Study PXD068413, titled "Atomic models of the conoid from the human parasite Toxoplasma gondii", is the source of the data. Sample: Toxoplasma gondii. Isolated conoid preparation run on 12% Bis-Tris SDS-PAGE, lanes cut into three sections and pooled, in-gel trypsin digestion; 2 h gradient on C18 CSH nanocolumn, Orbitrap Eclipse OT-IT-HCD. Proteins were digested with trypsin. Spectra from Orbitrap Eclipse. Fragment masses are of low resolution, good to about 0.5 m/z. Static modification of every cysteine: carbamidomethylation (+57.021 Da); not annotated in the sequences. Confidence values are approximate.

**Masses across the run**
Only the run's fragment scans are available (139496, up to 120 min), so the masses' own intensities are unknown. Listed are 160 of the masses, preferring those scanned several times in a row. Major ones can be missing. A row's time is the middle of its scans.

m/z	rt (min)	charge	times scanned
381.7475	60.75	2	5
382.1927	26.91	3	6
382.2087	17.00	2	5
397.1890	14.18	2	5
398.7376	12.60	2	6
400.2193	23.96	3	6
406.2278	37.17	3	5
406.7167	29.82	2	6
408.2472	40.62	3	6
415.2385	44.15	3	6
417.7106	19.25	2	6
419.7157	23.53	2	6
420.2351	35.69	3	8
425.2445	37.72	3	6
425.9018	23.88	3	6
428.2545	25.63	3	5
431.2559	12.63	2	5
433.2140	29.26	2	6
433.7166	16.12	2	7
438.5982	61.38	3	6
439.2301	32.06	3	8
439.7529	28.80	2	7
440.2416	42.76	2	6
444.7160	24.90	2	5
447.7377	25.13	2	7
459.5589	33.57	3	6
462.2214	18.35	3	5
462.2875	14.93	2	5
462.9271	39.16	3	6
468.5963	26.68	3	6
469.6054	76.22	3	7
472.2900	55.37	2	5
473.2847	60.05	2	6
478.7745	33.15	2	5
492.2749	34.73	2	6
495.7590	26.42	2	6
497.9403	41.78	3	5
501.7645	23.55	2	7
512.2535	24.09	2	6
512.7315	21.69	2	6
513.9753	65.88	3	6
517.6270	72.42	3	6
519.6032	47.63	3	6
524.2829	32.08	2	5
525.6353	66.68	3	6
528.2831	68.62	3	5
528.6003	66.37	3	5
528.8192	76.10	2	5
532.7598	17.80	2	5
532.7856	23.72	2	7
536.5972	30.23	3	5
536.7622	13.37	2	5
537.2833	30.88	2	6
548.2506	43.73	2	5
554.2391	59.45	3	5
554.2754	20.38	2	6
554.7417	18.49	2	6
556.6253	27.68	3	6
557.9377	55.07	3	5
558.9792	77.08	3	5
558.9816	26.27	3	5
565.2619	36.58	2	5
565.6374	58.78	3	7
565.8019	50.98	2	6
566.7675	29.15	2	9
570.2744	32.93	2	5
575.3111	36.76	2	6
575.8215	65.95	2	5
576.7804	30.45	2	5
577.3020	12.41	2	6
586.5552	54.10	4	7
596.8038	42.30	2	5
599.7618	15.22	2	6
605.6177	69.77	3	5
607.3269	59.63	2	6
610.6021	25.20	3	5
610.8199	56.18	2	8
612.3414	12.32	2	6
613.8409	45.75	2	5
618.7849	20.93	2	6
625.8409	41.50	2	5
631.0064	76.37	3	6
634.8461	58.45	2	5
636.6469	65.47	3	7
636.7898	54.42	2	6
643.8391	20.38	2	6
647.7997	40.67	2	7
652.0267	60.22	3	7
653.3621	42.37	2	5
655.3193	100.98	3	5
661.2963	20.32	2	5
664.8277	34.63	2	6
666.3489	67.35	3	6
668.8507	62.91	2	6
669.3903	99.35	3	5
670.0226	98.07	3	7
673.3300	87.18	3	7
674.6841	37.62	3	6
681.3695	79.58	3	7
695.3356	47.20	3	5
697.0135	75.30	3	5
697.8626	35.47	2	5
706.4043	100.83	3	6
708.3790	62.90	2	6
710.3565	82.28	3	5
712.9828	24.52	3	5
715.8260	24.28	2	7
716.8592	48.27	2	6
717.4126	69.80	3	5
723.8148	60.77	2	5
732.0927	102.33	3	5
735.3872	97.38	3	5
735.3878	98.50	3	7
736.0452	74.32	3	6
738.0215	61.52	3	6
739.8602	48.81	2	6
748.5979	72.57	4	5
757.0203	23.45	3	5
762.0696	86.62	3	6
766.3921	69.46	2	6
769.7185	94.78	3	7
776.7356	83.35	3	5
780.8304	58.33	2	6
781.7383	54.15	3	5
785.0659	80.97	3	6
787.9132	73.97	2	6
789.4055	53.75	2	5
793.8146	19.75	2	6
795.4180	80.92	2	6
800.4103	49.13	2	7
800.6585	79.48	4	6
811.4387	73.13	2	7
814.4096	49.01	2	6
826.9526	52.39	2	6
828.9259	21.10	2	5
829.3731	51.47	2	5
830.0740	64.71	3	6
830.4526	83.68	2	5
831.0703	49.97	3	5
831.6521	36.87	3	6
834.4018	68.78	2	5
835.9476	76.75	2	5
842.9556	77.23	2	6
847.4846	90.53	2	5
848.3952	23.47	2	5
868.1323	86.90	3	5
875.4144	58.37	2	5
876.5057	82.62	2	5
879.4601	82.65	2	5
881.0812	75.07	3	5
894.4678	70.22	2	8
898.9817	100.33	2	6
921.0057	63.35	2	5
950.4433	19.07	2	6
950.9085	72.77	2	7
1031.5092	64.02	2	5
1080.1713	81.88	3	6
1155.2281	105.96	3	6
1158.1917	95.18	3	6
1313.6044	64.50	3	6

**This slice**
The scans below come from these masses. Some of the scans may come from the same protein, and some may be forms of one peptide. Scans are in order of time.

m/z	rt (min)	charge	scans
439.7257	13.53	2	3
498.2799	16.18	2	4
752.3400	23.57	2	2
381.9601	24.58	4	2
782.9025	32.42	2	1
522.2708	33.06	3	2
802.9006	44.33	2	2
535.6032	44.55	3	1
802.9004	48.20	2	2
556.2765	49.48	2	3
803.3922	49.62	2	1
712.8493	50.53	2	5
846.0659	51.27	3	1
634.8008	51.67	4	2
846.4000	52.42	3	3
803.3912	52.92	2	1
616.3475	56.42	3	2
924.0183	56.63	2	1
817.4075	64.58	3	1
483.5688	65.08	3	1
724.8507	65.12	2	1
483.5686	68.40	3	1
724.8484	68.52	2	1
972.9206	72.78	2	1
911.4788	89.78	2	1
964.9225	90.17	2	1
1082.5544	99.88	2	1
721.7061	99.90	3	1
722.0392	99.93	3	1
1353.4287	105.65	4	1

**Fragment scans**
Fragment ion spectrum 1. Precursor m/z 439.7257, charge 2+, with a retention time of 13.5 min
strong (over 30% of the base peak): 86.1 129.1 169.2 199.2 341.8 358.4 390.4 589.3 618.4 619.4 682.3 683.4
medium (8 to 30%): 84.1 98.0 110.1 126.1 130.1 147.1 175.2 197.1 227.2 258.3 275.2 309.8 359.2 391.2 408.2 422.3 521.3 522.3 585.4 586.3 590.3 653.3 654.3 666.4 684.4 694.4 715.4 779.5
Peak labels: no assignments
ID: no confident match

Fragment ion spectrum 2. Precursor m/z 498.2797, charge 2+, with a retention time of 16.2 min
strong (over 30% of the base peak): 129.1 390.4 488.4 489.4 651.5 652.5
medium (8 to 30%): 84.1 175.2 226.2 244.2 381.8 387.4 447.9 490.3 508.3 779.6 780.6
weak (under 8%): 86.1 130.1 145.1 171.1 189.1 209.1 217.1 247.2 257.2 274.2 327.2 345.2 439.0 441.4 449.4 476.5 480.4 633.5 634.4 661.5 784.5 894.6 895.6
Peak labels:
175.2,y1
274.2,y2
387.4,y3
488.4,y4
651.5,y5
779.6,y6
390.4,y6++
894.6,y7
447.9,y7++
217.1,b2
345.2,b3
508.3,b4
257.2,y2-NH3
633.5,y5-H2O
327.2,b3-H2O
189.1,a2
86.1,Imm-L/I
652.5,y5 M+1
780.6,y6 M+1
ID: TDKYTIVR, probability 0.99

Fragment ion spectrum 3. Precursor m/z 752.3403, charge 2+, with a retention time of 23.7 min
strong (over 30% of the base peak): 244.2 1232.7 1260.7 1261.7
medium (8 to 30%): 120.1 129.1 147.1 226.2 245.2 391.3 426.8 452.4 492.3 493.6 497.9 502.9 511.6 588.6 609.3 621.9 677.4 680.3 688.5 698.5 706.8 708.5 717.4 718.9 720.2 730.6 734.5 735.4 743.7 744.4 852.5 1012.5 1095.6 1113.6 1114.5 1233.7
Peak labels:
147.1,y1
244.2,y2
391.3,y3
492.3,y4
609.3,b4
680.3,b5
852.5,b7
426.8,b7++
1012.5,b8
1113.6,b9
1260.7,b10
226.2,y2-H2O
452.4,a3
129.1,a1 or y1-H2O
743.7,p-H2O++
120.1,Imm-F
1114.5,b9 M+1
1261.7,b10 M+1
ID: RCYEAATCTFPK, probability 0.99

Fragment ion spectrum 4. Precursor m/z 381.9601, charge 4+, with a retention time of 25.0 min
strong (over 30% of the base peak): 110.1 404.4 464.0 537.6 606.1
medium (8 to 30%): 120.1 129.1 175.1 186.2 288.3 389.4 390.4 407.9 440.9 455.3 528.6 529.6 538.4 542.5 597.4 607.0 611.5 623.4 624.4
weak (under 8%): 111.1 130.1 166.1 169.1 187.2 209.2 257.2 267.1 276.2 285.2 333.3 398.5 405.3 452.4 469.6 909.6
Peak labels:
175.1,y1
288.3,y2
389.4,y3
623.4,y5
464.0,y7++
537.6,y8++
606.1,y9++
404.4,y9+++
452.4,b4
909.6,y7-NH3
528.6,y8-H2O++
110.1,Imm-H
120.1,Imm-F
624.4,y5 M+1
ID: TNVHFFRPHTLR, probability 0.98

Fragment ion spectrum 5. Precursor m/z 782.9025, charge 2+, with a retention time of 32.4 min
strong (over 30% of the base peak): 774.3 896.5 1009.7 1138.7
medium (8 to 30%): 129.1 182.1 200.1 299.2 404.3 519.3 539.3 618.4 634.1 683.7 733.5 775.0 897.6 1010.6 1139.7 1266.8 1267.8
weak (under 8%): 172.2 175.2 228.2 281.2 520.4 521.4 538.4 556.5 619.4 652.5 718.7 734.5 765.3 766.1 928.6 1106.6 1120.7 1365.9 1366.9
Peak labels:
175.2,y1
404.3,y3
519.3,y4
618.4,y5
733.5,y6
896.5,y7
1009.7,y8
1138.7,y9
1266.8,y10
634.1,y10++
1365.9,y11
683.7,y11++
200.1,b2
299.2,b3
556.5,b5
1120.7,y9-H2O
182.1,b2-H2O
281.2,b3-H2O
538.4,b5-H2O
539.3,b5-NH3
652.5,b6-NH3
172.2,a2
774.3,p-H2O++
619.4,y5 M+1
734.5,y6 M+1
897.6,y7 M+1
1010.6,y8 M+1
1139.7,y9 M+1
1267.8,y10 M+1
1366.9,y11 M+1
ID: QAVKELYDVDTQR, probability 0.99

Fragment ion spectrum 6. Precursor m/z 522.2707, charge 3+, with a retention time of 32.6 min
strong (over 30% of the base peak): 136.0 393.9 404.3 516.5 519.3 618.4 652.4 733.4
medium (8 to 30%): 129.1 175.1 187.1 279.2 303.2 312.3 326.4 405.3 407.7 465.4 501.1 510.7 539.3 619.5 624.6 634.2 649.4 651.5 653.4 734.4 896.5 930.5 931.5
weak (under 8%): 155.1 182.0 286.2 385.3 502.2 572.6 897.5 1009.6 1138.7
Same neutral mass as scan 5, in a different charge state and at about the same time. Shared peaks include that scan's y3, y4, y5, y6, y7, y8, y9 and y10++.
Peak labels:
175.1,y1
303.2,y2
404.3,y3
519.3,y4
618.4,y5
733.4,y6
896.5,y7
1009.6,y8
1138.7,y9
634.2,y10++
279.2,b5++
286.2,y2-NH3
182.0,b2-H2O
539.3,b5-NH3
651.5,b6-H2O
326.4,b6-H2O++
407.7,b7-H2O++
930.5,b8-NH3
465.4,b8-H2O++
572.6,b10-H2O++
516.5,p-H2O+++
136.0,Imm-Y
405.3,y3 M+1
619.5,y5 M+1
734.4,y6 M+1
897.5,y7 M+1
931.5,b8-NH3 M+1
ID: QAVKELYDVDTQR, probability 0.99

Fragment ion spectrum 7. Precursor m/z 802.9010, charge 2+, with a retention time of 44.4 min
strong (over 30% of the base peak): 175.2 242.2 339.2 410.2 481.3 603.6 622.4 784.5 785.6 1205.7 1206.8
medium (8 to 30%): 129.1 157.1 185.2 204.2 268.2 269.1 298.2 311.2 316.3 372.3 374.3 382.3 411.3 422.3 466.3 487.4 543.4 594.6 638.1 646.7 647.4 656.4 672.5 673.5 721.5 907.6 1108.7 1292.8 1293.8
Peak labels:
204.2,y2
422.3,y4
622.4,y6
721.5,y7
907.6,y9
1108.7,y11
1205.7,y12
603.6,y12++
1292.8,y13
185.2,b2
242.2,b3
129.1,y1-H2O
638.1,y13-H2O++
382.3,b5-H2O
157.1,a2
372.3,a5
1206.8,y12 M+1
1293.8,y13 M+1
ID: LAGASPSNGEVAEFAGK, probability 0.99

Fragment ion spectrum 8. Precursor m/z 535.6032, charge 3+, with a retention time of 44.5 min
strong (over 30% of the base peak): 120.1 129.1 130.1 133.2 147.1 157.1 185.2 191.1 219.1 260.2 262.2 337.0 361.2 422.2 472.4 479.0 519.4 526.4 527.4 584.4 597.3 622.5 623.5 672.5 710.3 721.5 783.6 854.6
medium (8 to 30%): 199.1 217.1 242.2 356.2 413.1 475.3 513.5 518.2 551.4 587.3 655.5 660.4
Same neutral mass as scan 7, in a different charge state and at about the same time. The peaks in common include that scan's b2, b3, y4, y6 and y7.
Peak labels:
147.1,y1
422.2,y4
551.4,y5
622.5,y6
721.5,y7
185.2,b2
242.2,b3
584.4,b7
129.1,y1-H2O
157.1,a2
120.1,Imm-F
623.5,y6 M+1
ID: LAGASPSNGEVAEFAGK, probability 0.99

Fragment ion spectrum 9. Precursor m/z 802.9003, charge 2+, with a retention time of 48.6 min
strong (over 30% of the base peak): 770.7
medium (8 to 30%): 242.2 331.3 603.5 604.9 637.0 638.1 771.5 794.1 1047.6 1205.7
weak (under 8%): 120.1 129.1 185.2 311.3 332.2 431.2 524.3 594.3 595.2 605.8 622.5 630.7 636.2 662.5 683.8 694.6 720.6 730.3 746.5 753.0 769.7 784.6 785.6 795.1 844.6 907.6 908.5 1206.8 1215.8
Same precursor as scan 7, but 4 min later. The peaks in common include that scan's b2, b3, y6, y9, y12 and y12++.
Peak labels:
622.5,y6
907.6,y9
1205.7,y12
603.5,y12++
746.5,y16++
185.2,b2
242.2,b3
129.1,y1-H2O
794.1,p-H2O++
120.1,Imm-F
1206.8,y12 M+1
ID: LAGASPSNGEVAEFAGK, probability 0.90

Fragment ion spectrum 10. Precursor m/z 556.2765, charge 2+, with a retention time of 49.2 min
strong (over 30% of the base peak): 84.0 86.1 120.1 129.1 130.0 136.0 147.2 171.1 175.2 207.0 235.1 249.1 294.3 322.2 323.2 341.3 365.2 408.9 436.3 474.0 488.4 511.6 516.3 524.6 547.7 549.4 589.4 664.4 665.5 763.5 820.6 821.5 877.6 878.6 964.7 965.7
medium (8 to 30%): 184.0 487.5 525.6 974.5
Peak labels:
147.2,y1
294.3,y2
365.2,y3
436.3,y4
549.4,y5
664.4,y6
763.5,y7
820.6,y8
877.6,y9
964.7,y10
235.1,b2
965.7,b10
547.7,p-H2O++
86.1,Imm-L/I
878.6,y9 M+1
ID: M[Oxidation]SGGVDLAAFK, probability 0.99

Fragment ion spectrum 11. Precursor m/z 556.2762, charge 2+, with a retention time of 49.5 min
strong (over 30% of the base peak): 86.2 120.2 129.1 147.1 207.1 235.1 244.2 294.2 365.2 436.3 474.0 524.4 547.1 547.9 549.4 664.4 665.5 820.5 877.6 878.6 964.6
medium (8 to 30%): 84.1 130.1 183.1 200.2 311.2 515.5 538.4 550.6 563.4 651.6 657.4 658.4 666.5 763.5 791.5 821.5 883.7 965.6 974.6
Same precursor as scan 10 and at about the same time. Shared peaks include scan 10's y3, y4, y5, y6, y7, y8, y9 and y10.
Peak labels:
147.1,y1
294.2,y2
365.2,y3
436.3,y4
549.4,y5
664.4,y6
763.5,y7
820.5,y8
877.6,y9
964.6,y10
235.1,b2
129.1,y1-H2O
207.1,a2
547.1,p-H2O++
86.2,Imm-L/I
120.2,Imm-F
665.5,y6 M+1
821.5,y8 M+1
965.6,y10 M+1
ID: M[Oxidation]SGGVDLAAFK, probability 0.99

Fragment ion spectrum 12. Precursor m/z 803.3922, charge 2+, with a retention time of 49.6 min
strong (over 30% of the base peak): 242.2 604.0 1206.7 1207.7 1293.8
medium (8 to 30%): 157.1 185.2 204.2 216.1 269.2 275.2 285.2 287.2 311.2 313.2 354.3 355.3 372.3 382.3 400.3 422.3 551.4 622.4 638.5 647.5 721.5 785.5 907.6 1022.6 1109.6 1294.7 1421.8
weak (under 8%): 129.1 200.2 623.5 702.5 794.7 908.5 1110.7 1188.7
Against scan 8, this peptide measures about 0.98 Da heavier. Shared peaks include scan 8's b2, b3, y4, y5, y6 and y7.
Peak labels:
204.2,y2
275.2,y3
422.3,y4
551.4,y5
622.4,y6
721.5,y7
907.6,y9
1022.6,y10
1109.6,y11
1206.7,y12
604.0,y12++
1293.8,y13
647.5,y13++
1421.8,y15
185.2,b2
242.2,b3
313.2,b4
400.3,b5
129.1,y1-H2O
1188.7,y12-H2O
638.5,y13-H2O++
702.5,y15-H2O++
382.3,b5-H2O
157.1,a2
285.2,a4
372.3,a5
794.7,p-H2O++
623.5,y6 M+1
908.5,y9 M+1
1110.7,y11 M+1
1207.7,y12 M+1
1294.7,y13 M+1
ID: LAGASPSN[Deamidated]GEVAEFAGK, probability 0.95

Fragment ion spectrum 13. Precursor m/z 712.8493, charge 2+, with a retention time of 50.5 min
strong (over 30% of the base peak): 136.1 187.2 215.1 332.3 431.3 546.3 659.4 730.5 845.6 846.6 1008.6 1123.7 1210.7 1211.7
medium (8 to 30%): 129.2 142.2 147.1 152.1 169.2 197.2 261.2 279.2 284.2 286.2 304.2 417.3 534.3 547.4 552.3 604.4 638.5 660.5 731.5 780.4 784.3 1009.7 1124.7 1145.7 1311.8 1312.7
Peak labels:
147.1,y1
261.2,y2
332.3,y3
431.3,y4
546.3,y5
659.4,y6
730.5,y7
845.6,y8
1008.6,y9
1123.7,y10
1210.7,y11
1311.8,y12
215.1,b2
417.3,b4
129.2,y1-H2O
197.2,b2-H2O
284.2,b3-H2O
187.2,a2
552.3,a5
136.1,Imm-Y
547.4,y5 M+1
660.5,y6 M+1
731.5,y7 M+1
846.6,y8 M+1
1009.7,y9 M+1
1124.7,y10 M+1
1211.7,y11 M+1
1312.7,y12 M+1
ID: LTSDYDALDVANK, probability 0.99

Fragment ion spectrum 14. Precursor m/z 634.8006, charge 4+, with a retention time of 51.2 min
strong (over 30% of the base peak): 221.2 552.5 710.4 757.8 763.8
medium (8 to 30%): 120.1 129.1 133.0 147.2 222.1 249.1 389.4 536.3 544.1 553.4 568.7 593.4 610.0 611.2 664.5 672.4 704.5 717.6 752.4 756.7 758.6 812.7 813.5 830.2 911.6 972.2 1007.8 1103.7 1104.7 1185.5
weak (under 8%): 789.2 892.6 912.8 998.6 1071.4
Peak labels:
147.2,y1
536.3,y4
664.5,y5
892.6,y7
1103.7,y9
552.5,y9++
610.0,y10++
789.2,y13++
972.2,y16++
1007.8,y17++
672.4,y17+++
710.4,y18+++
763.8,y19+++
812.7,y20+++
249.1,b2
717.6,b12++
129.1,y1-H2O
998.6,y17-H2O++
1071.4,b9-NH3
1185.5,b10-H2O
593.4,b10-H2O++
221.2,a2
389.4,y3-H2O or y6++
120.1,Imm-F
1104.7,y9 M+1
ID: TFCNATQHKDDDPNDLKELFK, probability 0.99

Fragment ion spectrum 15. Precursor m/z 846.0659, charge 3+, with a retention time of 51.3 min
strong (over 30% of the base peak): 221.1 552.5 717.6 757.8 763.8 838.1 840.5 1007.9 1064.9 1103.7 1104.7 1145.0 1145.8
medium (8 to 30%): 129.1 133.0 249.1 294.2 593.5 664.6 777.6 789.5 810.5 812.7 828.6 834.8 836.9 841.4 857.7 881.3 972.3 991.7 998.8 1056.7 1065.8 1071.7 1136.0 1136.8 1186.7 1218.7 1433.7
The same neutral mass as scan 14, at another charge and at about the same time. The peaks in common include that scan's b12++, y5, y9, y9++, y16++, y17++, y19+++ and y20+++.
Peak labels:
294.2,y2
664.6,y5
777.6,y6
1103.7,y9
552.5,y9++
1218.7,y10
857.7,y14++
972.3,y16++
1007.9,y17++
1064.9,y18++
1145.0,y19++
763.8,y19+++
812.7,y20+++
249.1,b2
1433.7,b12
717.6,b12++
129.1,y1-H2O
593.5,b10-H2O++
1056.7,b18-H2O++
1186.7,b20-H2O++
221.1,a2
1136.0,y19-NH3++ or y19-H2O++
840.5,p-H2O+++
1104.7,y9 M+1
ID: TFCNATQHKDDDPNDLKELFK, probability 0.99

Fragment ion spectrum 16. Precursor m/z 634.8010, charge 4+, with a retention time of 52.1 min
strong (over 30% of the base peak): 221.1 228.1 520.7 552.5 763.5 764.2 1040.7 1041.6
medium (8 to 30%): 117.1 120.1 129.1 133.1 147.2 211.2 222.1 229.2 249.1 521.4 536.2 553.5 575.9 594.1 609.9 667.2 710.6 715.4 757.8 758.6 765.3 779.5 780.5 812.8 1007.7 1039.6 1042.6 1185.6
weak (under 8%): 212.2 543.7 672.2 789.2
Same neutral mass as scan 15, at another charge. The peaks in common include that scan's b2, y9++, y17++, y19+++ and y20+++.
Peak labels:
147.2,y1
536.2,y4
552.5,y9++
609.9,y10++
789.2,y13++
1007.7,y17++
672.2,y17+++
763.5,y19+++
812.8,y20+++
249.1,b2
594.1,b5
129.1,y1-H2O
221.1,a2
667.2,y11++ or a6
120.1,Imm-F
ID: TFCNATQHKDDDPNDLKELFK, probability 0.99

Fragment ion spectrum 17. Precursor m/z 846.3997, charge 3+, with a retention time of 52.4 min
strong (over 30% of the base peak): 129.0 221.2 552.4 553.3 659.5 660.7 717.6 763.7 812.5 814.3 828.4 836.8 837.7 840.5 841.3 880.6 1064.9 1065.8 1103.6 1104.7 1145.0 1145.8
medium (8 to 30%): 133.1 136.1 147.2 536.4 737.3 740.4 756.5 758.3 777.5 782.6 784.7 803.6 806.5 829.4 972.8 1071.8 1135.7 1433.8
Peak labels:
147.2,y1
536.4,y4
777.5,y6
1103.6,y9
552.4,y9++
1064.9,y18++
1145.0,y19++
763.7,y19+++
812.5,y20+++
1433.8,b12
717.6,b12++
880.6,b15++
1065.8,b18++
129.0,y1-H2O
1135.7,y19-H2O++
221.2,a2
806.5,y20-H2O+++ or b7-NH3
840.5,p-H2O+++
1104.7,y9 M+1
ID: TFCNATQHKDDDPNDLKELFK via the M+1 peak, probability 0.85 or none of these, probability 0.15

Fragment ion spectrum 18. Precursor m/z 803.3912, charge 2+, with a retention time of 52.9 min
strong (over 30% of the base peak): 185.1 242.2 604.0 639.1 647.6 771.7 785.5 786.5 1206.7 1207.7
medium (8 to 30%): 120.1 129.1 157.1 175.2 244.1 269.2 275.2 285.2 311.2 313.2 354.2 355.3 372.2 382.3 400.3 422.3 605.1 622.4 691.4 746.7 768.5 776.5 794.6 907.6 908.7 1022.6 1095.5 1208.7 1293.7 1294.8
The same precursor as scan 12, but 3 min later. Recurring here: that scan's y4, y6, y9, y10, y12, y12++, y13 and y13++.
Peak labels:
275.2,y3
422.3,y4
622.4,y6
907.6,y9
1022.6,y10
1206.7,y12
604.0,y12++
1293.7,y13
647.6,y13++
185.1,b2
242.2,b3
313.2,b4
400.3,b5
129.1,y1-H2O
382.3,b5-H2O
157.1,a2
285.2,a4
372.2,a5
794.6,p-H2O++
120.1,Imm-F
908.7,y9 M+1
1207.7,y12 M+1
1294.8,y13 M+1
ID: LAGASPSN[Deamidated]GEVAEFAGK, probability 0.95

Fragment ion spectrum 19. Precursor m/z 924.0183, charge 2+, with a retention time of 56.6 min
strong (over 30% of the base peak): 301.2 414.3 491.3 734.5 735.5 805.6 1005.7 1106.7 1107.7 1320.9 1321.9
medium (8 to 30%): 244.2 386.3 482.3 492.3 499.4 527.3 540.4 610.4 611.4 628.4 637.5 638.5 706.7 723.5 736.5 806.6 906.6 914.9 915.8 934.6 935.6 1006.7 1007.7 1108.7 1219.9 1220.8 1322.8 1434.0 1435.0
Peak labels:
244.2,y2
540.4,y5
637.5,y6
734.5,y7
805.6,y8
934.6,y9
1005.7,y10
1106.7,y11
1219.9,y12
1320.9,y13
1434.0,y14
301.2,b3
414.3,b4
527.3,b5
628.4,b6
610.4,b6-H2O
611.4,b6-NH3
723.5,b7-H2O
386.3,a4
499.4,a5
914.9,p-H2O++
915.8,p-NH3++
638.5,y6 M+1
735.5,y7 M+1
806.6,y8 M+1
935.6,y9 M+1
1006.7,y10 M+1
1107.7,y11 M+1
1220.8,y12 M+1
1435.0,y14 M+1
ID: GENILTLTAEAPPPAKPK, probability 0.99

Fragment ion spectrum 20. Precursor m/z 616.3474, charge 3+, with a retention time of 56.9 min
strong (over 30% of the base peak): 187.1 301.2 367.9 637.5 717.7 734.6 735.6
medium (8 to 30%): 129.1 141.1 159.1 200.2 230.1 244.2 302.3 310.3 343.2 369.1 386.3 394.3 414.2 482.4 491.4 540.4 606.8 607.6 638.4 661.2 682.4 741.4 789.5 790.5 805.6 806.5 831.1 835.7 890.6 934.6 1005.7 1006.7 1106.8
The same neutral mass as scan 19, in a different charge state and at about the same time. Recurring here: that scan's y2, y5, y6, y7, y8, y9, y10 and y11.
Peak labels:
244.2,y2
540.4,y5
637.5,y6
734.6,y7
367.9,y7++
805.6,y8
934.6,y9
1005.7,y10
1106.8,y11
661.2,y13++
717.7,y14++
831.1,y16++
187.1,b2
301.2,b3
414.2,b4
741.4,b7
159.1,a2
386.3,a4
638.4,y6 M+1
735.6,y7 M+1
806.5,y8 M+1
1006.7,y10 M+1
ID: GENILTLTAEAPPPAKPK, probability 0.99

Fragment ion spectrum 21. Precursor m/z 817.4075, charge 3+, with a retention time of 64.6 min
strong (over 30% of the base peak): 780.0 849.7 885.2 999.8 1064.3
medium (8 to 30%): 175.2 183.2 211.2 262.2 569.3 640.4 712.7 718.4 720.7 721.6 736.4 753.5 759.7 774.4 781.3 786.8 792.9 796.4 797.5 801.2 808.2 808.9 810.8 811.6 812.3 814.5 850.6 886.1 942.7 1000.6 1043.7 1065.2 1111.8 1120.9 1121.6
Peak labels:
175.2,y1
262.2,y2
812.3,y7
801.2,y14++
849.7,y15++
885.2,y16++
942.7,y17++
999.8,y18++
1064.3,y19++
1120.9,y20++
780.0,y21+++
211.2,b2
753.5,b7
1111.8,y20-H2O++
736.4,b7-NH3
183.2,a2
ID: LPLENDAPCPSPFISRPAPESR, probability 0.99

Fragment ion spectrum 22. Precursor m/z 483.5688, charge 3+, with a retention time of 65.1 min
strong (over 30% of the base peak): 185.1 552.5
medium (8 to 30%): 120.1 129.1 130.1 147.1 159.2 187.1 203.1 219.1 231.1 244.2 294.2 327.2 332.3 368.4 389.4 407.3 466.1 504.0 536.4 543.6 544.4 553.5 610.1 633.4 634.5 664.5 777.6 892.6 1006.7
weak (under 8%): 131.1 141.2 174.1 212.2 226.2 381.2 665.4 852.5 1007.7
Compared with scan 14, this peptide measures about 1087.49 Da lighter. Recurring here: scan 14's y1, y4, y5, y7, y9++ and y10++.
Peak labels:
147.1,y1
294.2,y2
407.3,y3
536.4,y4
664.5,y5
777.6,y6
892.6,y7
1006.7,y8
504.0,y8++
552.5,y9++
610.1,y10++
231.1,b2
129.1,y1-H2O
203.1,a2
389.4,y6++ or y3-H2O
120.1,Imm-F
1007.7,y8 M+1
ID: DDDPNDLKELFK, probability 0.99

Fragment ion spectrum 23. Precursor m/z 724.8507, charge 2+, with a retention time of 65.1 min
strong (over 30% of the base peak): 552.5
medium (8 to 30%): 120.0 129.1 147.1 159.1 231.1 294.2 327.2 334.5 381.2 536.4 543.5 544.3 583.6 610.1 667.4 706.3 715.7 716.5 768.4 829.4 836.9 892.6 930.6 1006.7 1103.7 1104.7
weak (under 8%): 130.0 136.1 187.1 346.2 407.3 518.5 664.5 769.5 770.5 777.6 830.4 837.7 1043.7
Same neutral mass as scan 22, in a different charge state and at about the same time. The peaks in common include that scan's y3, y4, y5, y6, y7, y8, y9++ and y10++.
Peak labels:
147.1,y1
294.2,y2
407.3,y3
536.4,y4
664.5,y5
777.6,y6
892.6,y7
1006.7,y8
1103.7,y9
552.5,y9++
610.1,y10++
667.4,y11++
231.1,b2
346.2,b3
129.1,y1-H2O
518.5,y4-H2O
543.5,y9-H2O++
768.4,b7-NH3
120.0,Imm-F
769.5,b7-NH3 M+1
1104.7,y9 M+1
ID: DDDPNDLKELFK, probability 0.99

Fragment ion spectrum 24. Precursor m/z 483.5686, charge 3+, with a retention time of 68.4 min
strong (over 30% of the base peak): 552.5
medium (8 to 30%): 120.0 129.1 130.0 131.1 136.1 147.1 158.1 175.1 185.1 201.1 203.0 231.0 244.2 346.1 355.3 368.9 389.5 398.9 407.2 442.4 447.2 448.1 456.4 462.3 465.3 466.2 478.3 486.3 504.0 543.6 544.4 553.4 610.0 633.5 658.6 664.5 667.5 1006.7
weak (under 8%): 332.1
The same precursor as scan 22, but 3 min later. Shared peaks include scan 22's b2, y1, y5, y8, y8++, y9++ and y10++.
Peak labels:
147.1,y1
664.5,y5
389.5,y6++
447.2,y7++
1006.7,y8
504.0,y8++
552.5,y9++
368.9,y9+++
610.0,y10++
667.5,y11++
231.0,b2
346.1,b3
129.1,y1-H2O
203.0,a2
407.2,y3 or y10+++
120.0,Imm-F
ID: DDDPNDLKELFK, probability 0.99

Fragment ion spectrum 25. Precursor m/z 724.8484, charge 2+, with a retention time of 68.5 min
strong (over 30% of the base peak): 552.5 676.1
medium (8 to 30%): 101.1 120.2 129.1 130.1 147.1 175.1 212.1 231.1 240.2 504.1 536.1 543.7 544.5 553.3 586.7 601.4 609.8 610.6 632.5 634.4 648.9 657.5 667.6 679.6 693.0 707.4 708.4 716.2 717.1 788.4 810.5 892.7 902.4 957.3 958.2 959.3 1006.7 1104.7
Same neutral mass as scan 24, at another charge and at about the same time. Recurring here: that scan's b2, y1, y8, y8++, y9++, y10++ and y11++.
Peak labels:
147.1,y1
536.1,y4
892.7,y7
1006.7,y8
504.1,y8++
552.5,y9++
609.8,y10++
667.6,y11++
231.1,b2
129.1,y1-H2O
716.2,p-H2O++
120.2,Imm-F
ID: DDDPNDLKELFK, probability 0.99

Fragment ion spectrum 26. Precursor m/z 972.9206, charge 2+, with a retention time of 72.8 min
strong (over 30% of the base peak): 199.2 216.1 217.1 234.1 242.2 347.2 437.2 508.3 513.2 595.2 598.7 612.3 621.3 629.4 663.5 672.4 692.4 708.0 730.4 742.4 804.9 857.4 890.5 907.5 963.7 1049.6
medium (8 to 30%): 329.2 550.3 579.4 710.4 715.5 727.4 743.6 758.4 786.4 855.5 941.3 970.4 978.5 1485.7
Peak labels:
234.1,y2
347.2,y3
629.4,b6
907.5,b8
978.5,b9
1049.6,b10
1485.7,b14
329.2,y3-H2O
513.2,b5-NH3
612.3,b6-NH3
727.4,b7-NH3
890.5,b8-NH3
963.7,p-H2O++
ID: DNGENVDYAAM[Oxidation]M[Oxidation]AAIIQS, probability 0.90

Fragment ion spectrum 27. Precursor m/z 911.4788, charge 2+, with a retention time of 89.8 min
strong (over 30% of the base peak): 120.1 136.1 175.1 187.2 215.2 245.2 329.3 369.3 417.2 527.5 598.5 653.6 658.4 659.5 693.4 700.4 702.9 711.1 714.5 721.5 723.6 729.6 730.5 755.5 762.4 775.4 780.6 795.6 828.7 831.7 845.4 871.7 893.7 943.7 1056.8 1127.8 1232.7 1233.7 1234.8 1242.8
Compared with scan 13, this peptide measures about 397.26 Da heavier. The peaks in common include that scan's b2 and b4. Shifted by that mass: that scan's y2 to 658.4 (y6 here), y3 to 729.6 (y7 here), y4 to 828.7 (y8 here), y5 to 943.7 (y9 here), y6 to 1056.8 (y10 here).
Peak labels:
245.2,y2
658.4,y6
729.6,y7
828.7,y8
943.7,y9
1056.8,y10
1127.8,y11
1242.8,y12
215.2,b2
417.2,b4
187.2,a2
136.1,Imm-Y
659.5,y6 M+1
730.5,y7 M+1
ID: LTSDYDALDVAN[Deamidated]KIGII, probability 0.85 or none of these, probability 0.15

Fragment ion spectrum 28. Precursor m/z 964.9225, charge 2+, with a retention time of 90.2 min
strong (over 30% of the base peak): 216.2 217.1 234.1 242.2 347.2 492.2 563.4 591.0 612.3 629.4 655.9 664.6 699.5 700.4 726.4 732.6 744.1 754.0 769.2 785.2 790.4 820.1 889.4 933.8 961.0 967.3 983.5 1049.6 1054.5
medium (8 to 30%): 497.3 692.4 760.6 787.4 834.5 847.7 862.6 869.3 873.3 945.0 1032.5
Against scan 26, the neutral mass is about 16.00 Da lighter. The peaks in common include that scan's b6, y2 and y3.
Peak labels:
234.1,y2
347.2,y3
629.4,b6
744.1,b7
612.3,b6-NH3
889.4,b8-H2O
1032.5,b10-NH3
ID: DNGENVDYAAMM[Oxidation]AAIIQS, probability 0.65 or DNGENVDYAAM[Oxidation]MAAIIQS, probability 0.25

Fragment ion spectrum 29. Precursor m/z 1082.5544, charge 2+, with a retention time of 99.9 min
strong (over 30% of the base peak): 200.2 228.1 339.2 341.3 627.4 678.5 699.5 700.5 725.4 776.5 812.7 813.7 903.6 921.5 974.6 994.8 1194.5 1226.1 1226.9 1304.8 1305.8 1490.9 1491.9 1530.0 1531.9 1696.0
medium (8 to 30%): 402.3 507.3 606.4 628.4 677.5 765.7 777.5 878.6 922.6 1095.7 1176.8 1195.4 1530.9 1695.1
Peak labels:
402.3,y4
678.5,y6
878.6,y8
1304.8,y12
1490.9,y14
1695.1,y16
228.1,b2
341.3,b3
200.2,a2 or y2-H2O
1305.8,y12 M+1
1491.9,y14 M+1
1696.0,y16 M+1
ID: NILQGFGEPLTDAEFEAIAK via the M+1 peak, probability 0.90

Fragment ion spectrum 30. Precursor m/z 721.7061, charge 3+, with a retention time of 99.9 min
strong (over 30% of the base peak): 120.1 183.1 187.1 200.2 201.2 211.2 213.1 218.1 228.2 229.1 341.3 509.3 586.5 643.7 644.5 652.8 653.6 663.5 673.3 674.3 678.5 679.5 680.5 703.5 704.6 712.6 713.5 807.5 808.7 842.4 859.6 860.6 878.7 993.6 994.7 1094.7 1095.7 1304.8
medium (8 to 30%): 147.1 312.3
Peak labels:
147.1,y1
218.1,y2
678.5,y6
807.5,y7
878.7,y8
993.6,y9
1094.7,y10
1304.8,y12
652.8,y12++
228.2,b2
341.3,b3
859.6,b8
643.7,b12++
211.2,b2-NH3
200.2,a2 or y2-H2O
120.1,Imm-F
679.5,y6 M+1
808.7,y7 M+1
860.6,b8 M+1
1095.7,y10 M+1
ID: NILQGFGEPLTDAEFEAIAK, probability 0.99

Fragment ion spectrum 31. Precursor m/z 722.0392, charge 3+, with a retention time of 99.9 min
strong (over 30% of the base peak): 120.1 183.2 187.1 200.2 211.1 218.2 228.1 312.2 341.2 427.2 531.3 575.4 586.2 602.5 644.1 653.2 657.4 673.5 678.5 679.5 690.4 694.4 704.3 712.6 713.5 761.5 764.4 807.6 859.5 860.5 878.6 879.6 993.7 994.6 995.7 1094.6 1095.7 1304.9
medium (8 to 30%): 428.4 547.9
Peak labels:
218.2,y2
531.3,y5
678.5,y6
807.6,y7
878.6,y8
993.7,y9
1094.6,y10
547.9,y10++
1304.9,y12
653.2,y12++
228.1,b2
341.2,b3
673.5,b6
859.5,b8
586.2,b11++
200.2,a2 or y2-H2O
120.1,Imm-F
860.5,b8 M+1
994.6,y9 M+1
1095.7,y10 M+1
ID: NILQGFGEPLTDAEFEAIAK via the M+1 peak, probability 0.99

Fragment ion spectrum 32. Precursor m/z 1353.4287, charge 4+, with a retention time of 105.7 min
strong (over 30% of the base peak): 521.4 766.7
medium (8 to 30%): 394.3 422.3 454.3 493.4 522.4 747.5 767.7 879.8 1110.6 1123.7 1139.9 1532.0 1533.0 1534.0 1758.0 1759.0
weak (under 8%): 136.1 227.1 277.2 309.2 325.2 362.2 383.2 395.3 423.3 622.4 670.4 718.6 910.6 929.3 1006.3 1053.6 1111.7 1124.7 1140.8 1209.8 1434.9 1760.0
Peak labels: no assignments
ID: no peptide assigned

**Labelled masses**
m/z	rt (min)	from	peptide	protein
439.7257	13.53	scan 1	unassigned	-
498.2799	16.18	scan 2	TDKYTIVR	RPL23A
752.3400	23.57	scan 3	RCYEAATCTFPK	RPL23A
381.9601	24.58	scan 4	TNVHFFRPHTLR	RPL23A
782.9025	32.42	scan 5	QAVKELYDVDTQR	RPL23A
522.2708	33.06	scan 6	QAVKELYDVDTQR	RPL23A
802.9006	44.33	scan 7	LAGASPSNGEVAEFAGK	Calmodulin (A0A125YRC5)
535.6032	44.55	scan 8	LAGASPSNGEVAEFAGK	Calmodulin (A0A125YRC5)
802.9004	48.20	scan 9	LAGASPSNGEVAEFAGK	Calmodulin (A0A125YRC5)
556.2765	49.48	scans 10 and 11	M[Oxidation]SGGVDLAAFK	Calmodulin (A0A125YRC5)
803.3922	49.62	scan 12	LAGASPSN[Deamidated]GEVAEFAGK	Calmodulin (A0A125YRC5)
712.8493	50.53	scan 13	LTSDYDALDVANK	RPL23A
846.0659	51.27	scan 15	TFCNATQHKDDDPNDLKELFK	Calmodulin (A0A125YRC5)
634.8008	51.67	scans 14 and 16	TFCNATQHKDDDPNDLKELFK	Calmodulin (A0A125YRC5)
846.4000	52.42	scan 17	TFCNATQHKDDDPNDLKELFK via the M+1 peak	Calmodulin (A0A125YRC5)
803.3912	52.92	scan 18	LAGASPSN[Deamidated]GEVAEFAGK	Calmodulin (A0A125YRC5)
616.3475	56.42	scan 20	GENILTLTAEAPPPAKPK	Sm protein B (A0A125YHJ7)
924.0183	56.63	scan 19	GENILTLTAEAPPPAKPK	Sm protein B (A0A125YHJ7)
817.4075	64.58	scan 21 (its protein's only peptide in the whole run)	LPLENDAPCPSPFISRPAPESR	Transmembrane protein (S8F806) (rests on one peptide)
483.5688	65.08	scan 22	DDDPNDLKELFK	Calmodulin (A0A125YRC5)
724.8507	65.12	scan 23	DDDPNDLKELFK	Calmodulin (A0A125YRC5)
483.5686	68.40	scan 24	DDDPNDLKELFK	Calmodulin (A0A125YRC5)
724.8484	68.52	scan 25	DDDPNDLKELFK	Calmodulin (A0A125YRC5)
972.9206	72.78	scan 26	DNGENVDYAAM[Oxidation]M[Oxidation]AAIIQS	Calmodulin (A0A125YRC5)
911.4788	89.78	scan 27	LTSDYDALDVAN[Deamidated]KIGII	RPL23A
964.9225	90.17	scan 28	DNGENVDYAAMM[Oxidation]AAIIQS (site uncertain)	Calmodulin (A0A125YRC5)
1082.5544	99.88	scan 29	NILQGFGEPLTDAEFEAIAK via the M+1 peak	Calmodulin (A0A125YRC5)
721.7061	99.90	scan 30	NILQGFGEPLTDAEFEAIAK	Calmodulin (A0A125YRC5)
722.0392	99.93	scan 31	NILQGFGEPLTDAEFEAIAK via the M+1 peak	Calmodulin (A0A125YRC5)
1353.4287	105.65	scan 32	unassigned	-

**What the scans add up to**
- Scans 2, 3, 4, 5, 6, 13 and 27: 6 peptides of Ribosomal protein RPL23A (RPL23A, A0A125YU29). These scans cover residues 46-57, 67-78, 82-89, 122-134 and 151-167 of its 167 residues.
- Scans 7, 8, 9, 10, 11, 12, 14, 15, 16, 17, 18, 22, 23, 24, 25, 26, 28, 29, 30 and 31: 6 peptides of Calmodulin (TGME49_311260, A0A125YRC5). These scans cover residues 31-79, 96-115 and 120-137 of its 137 residues.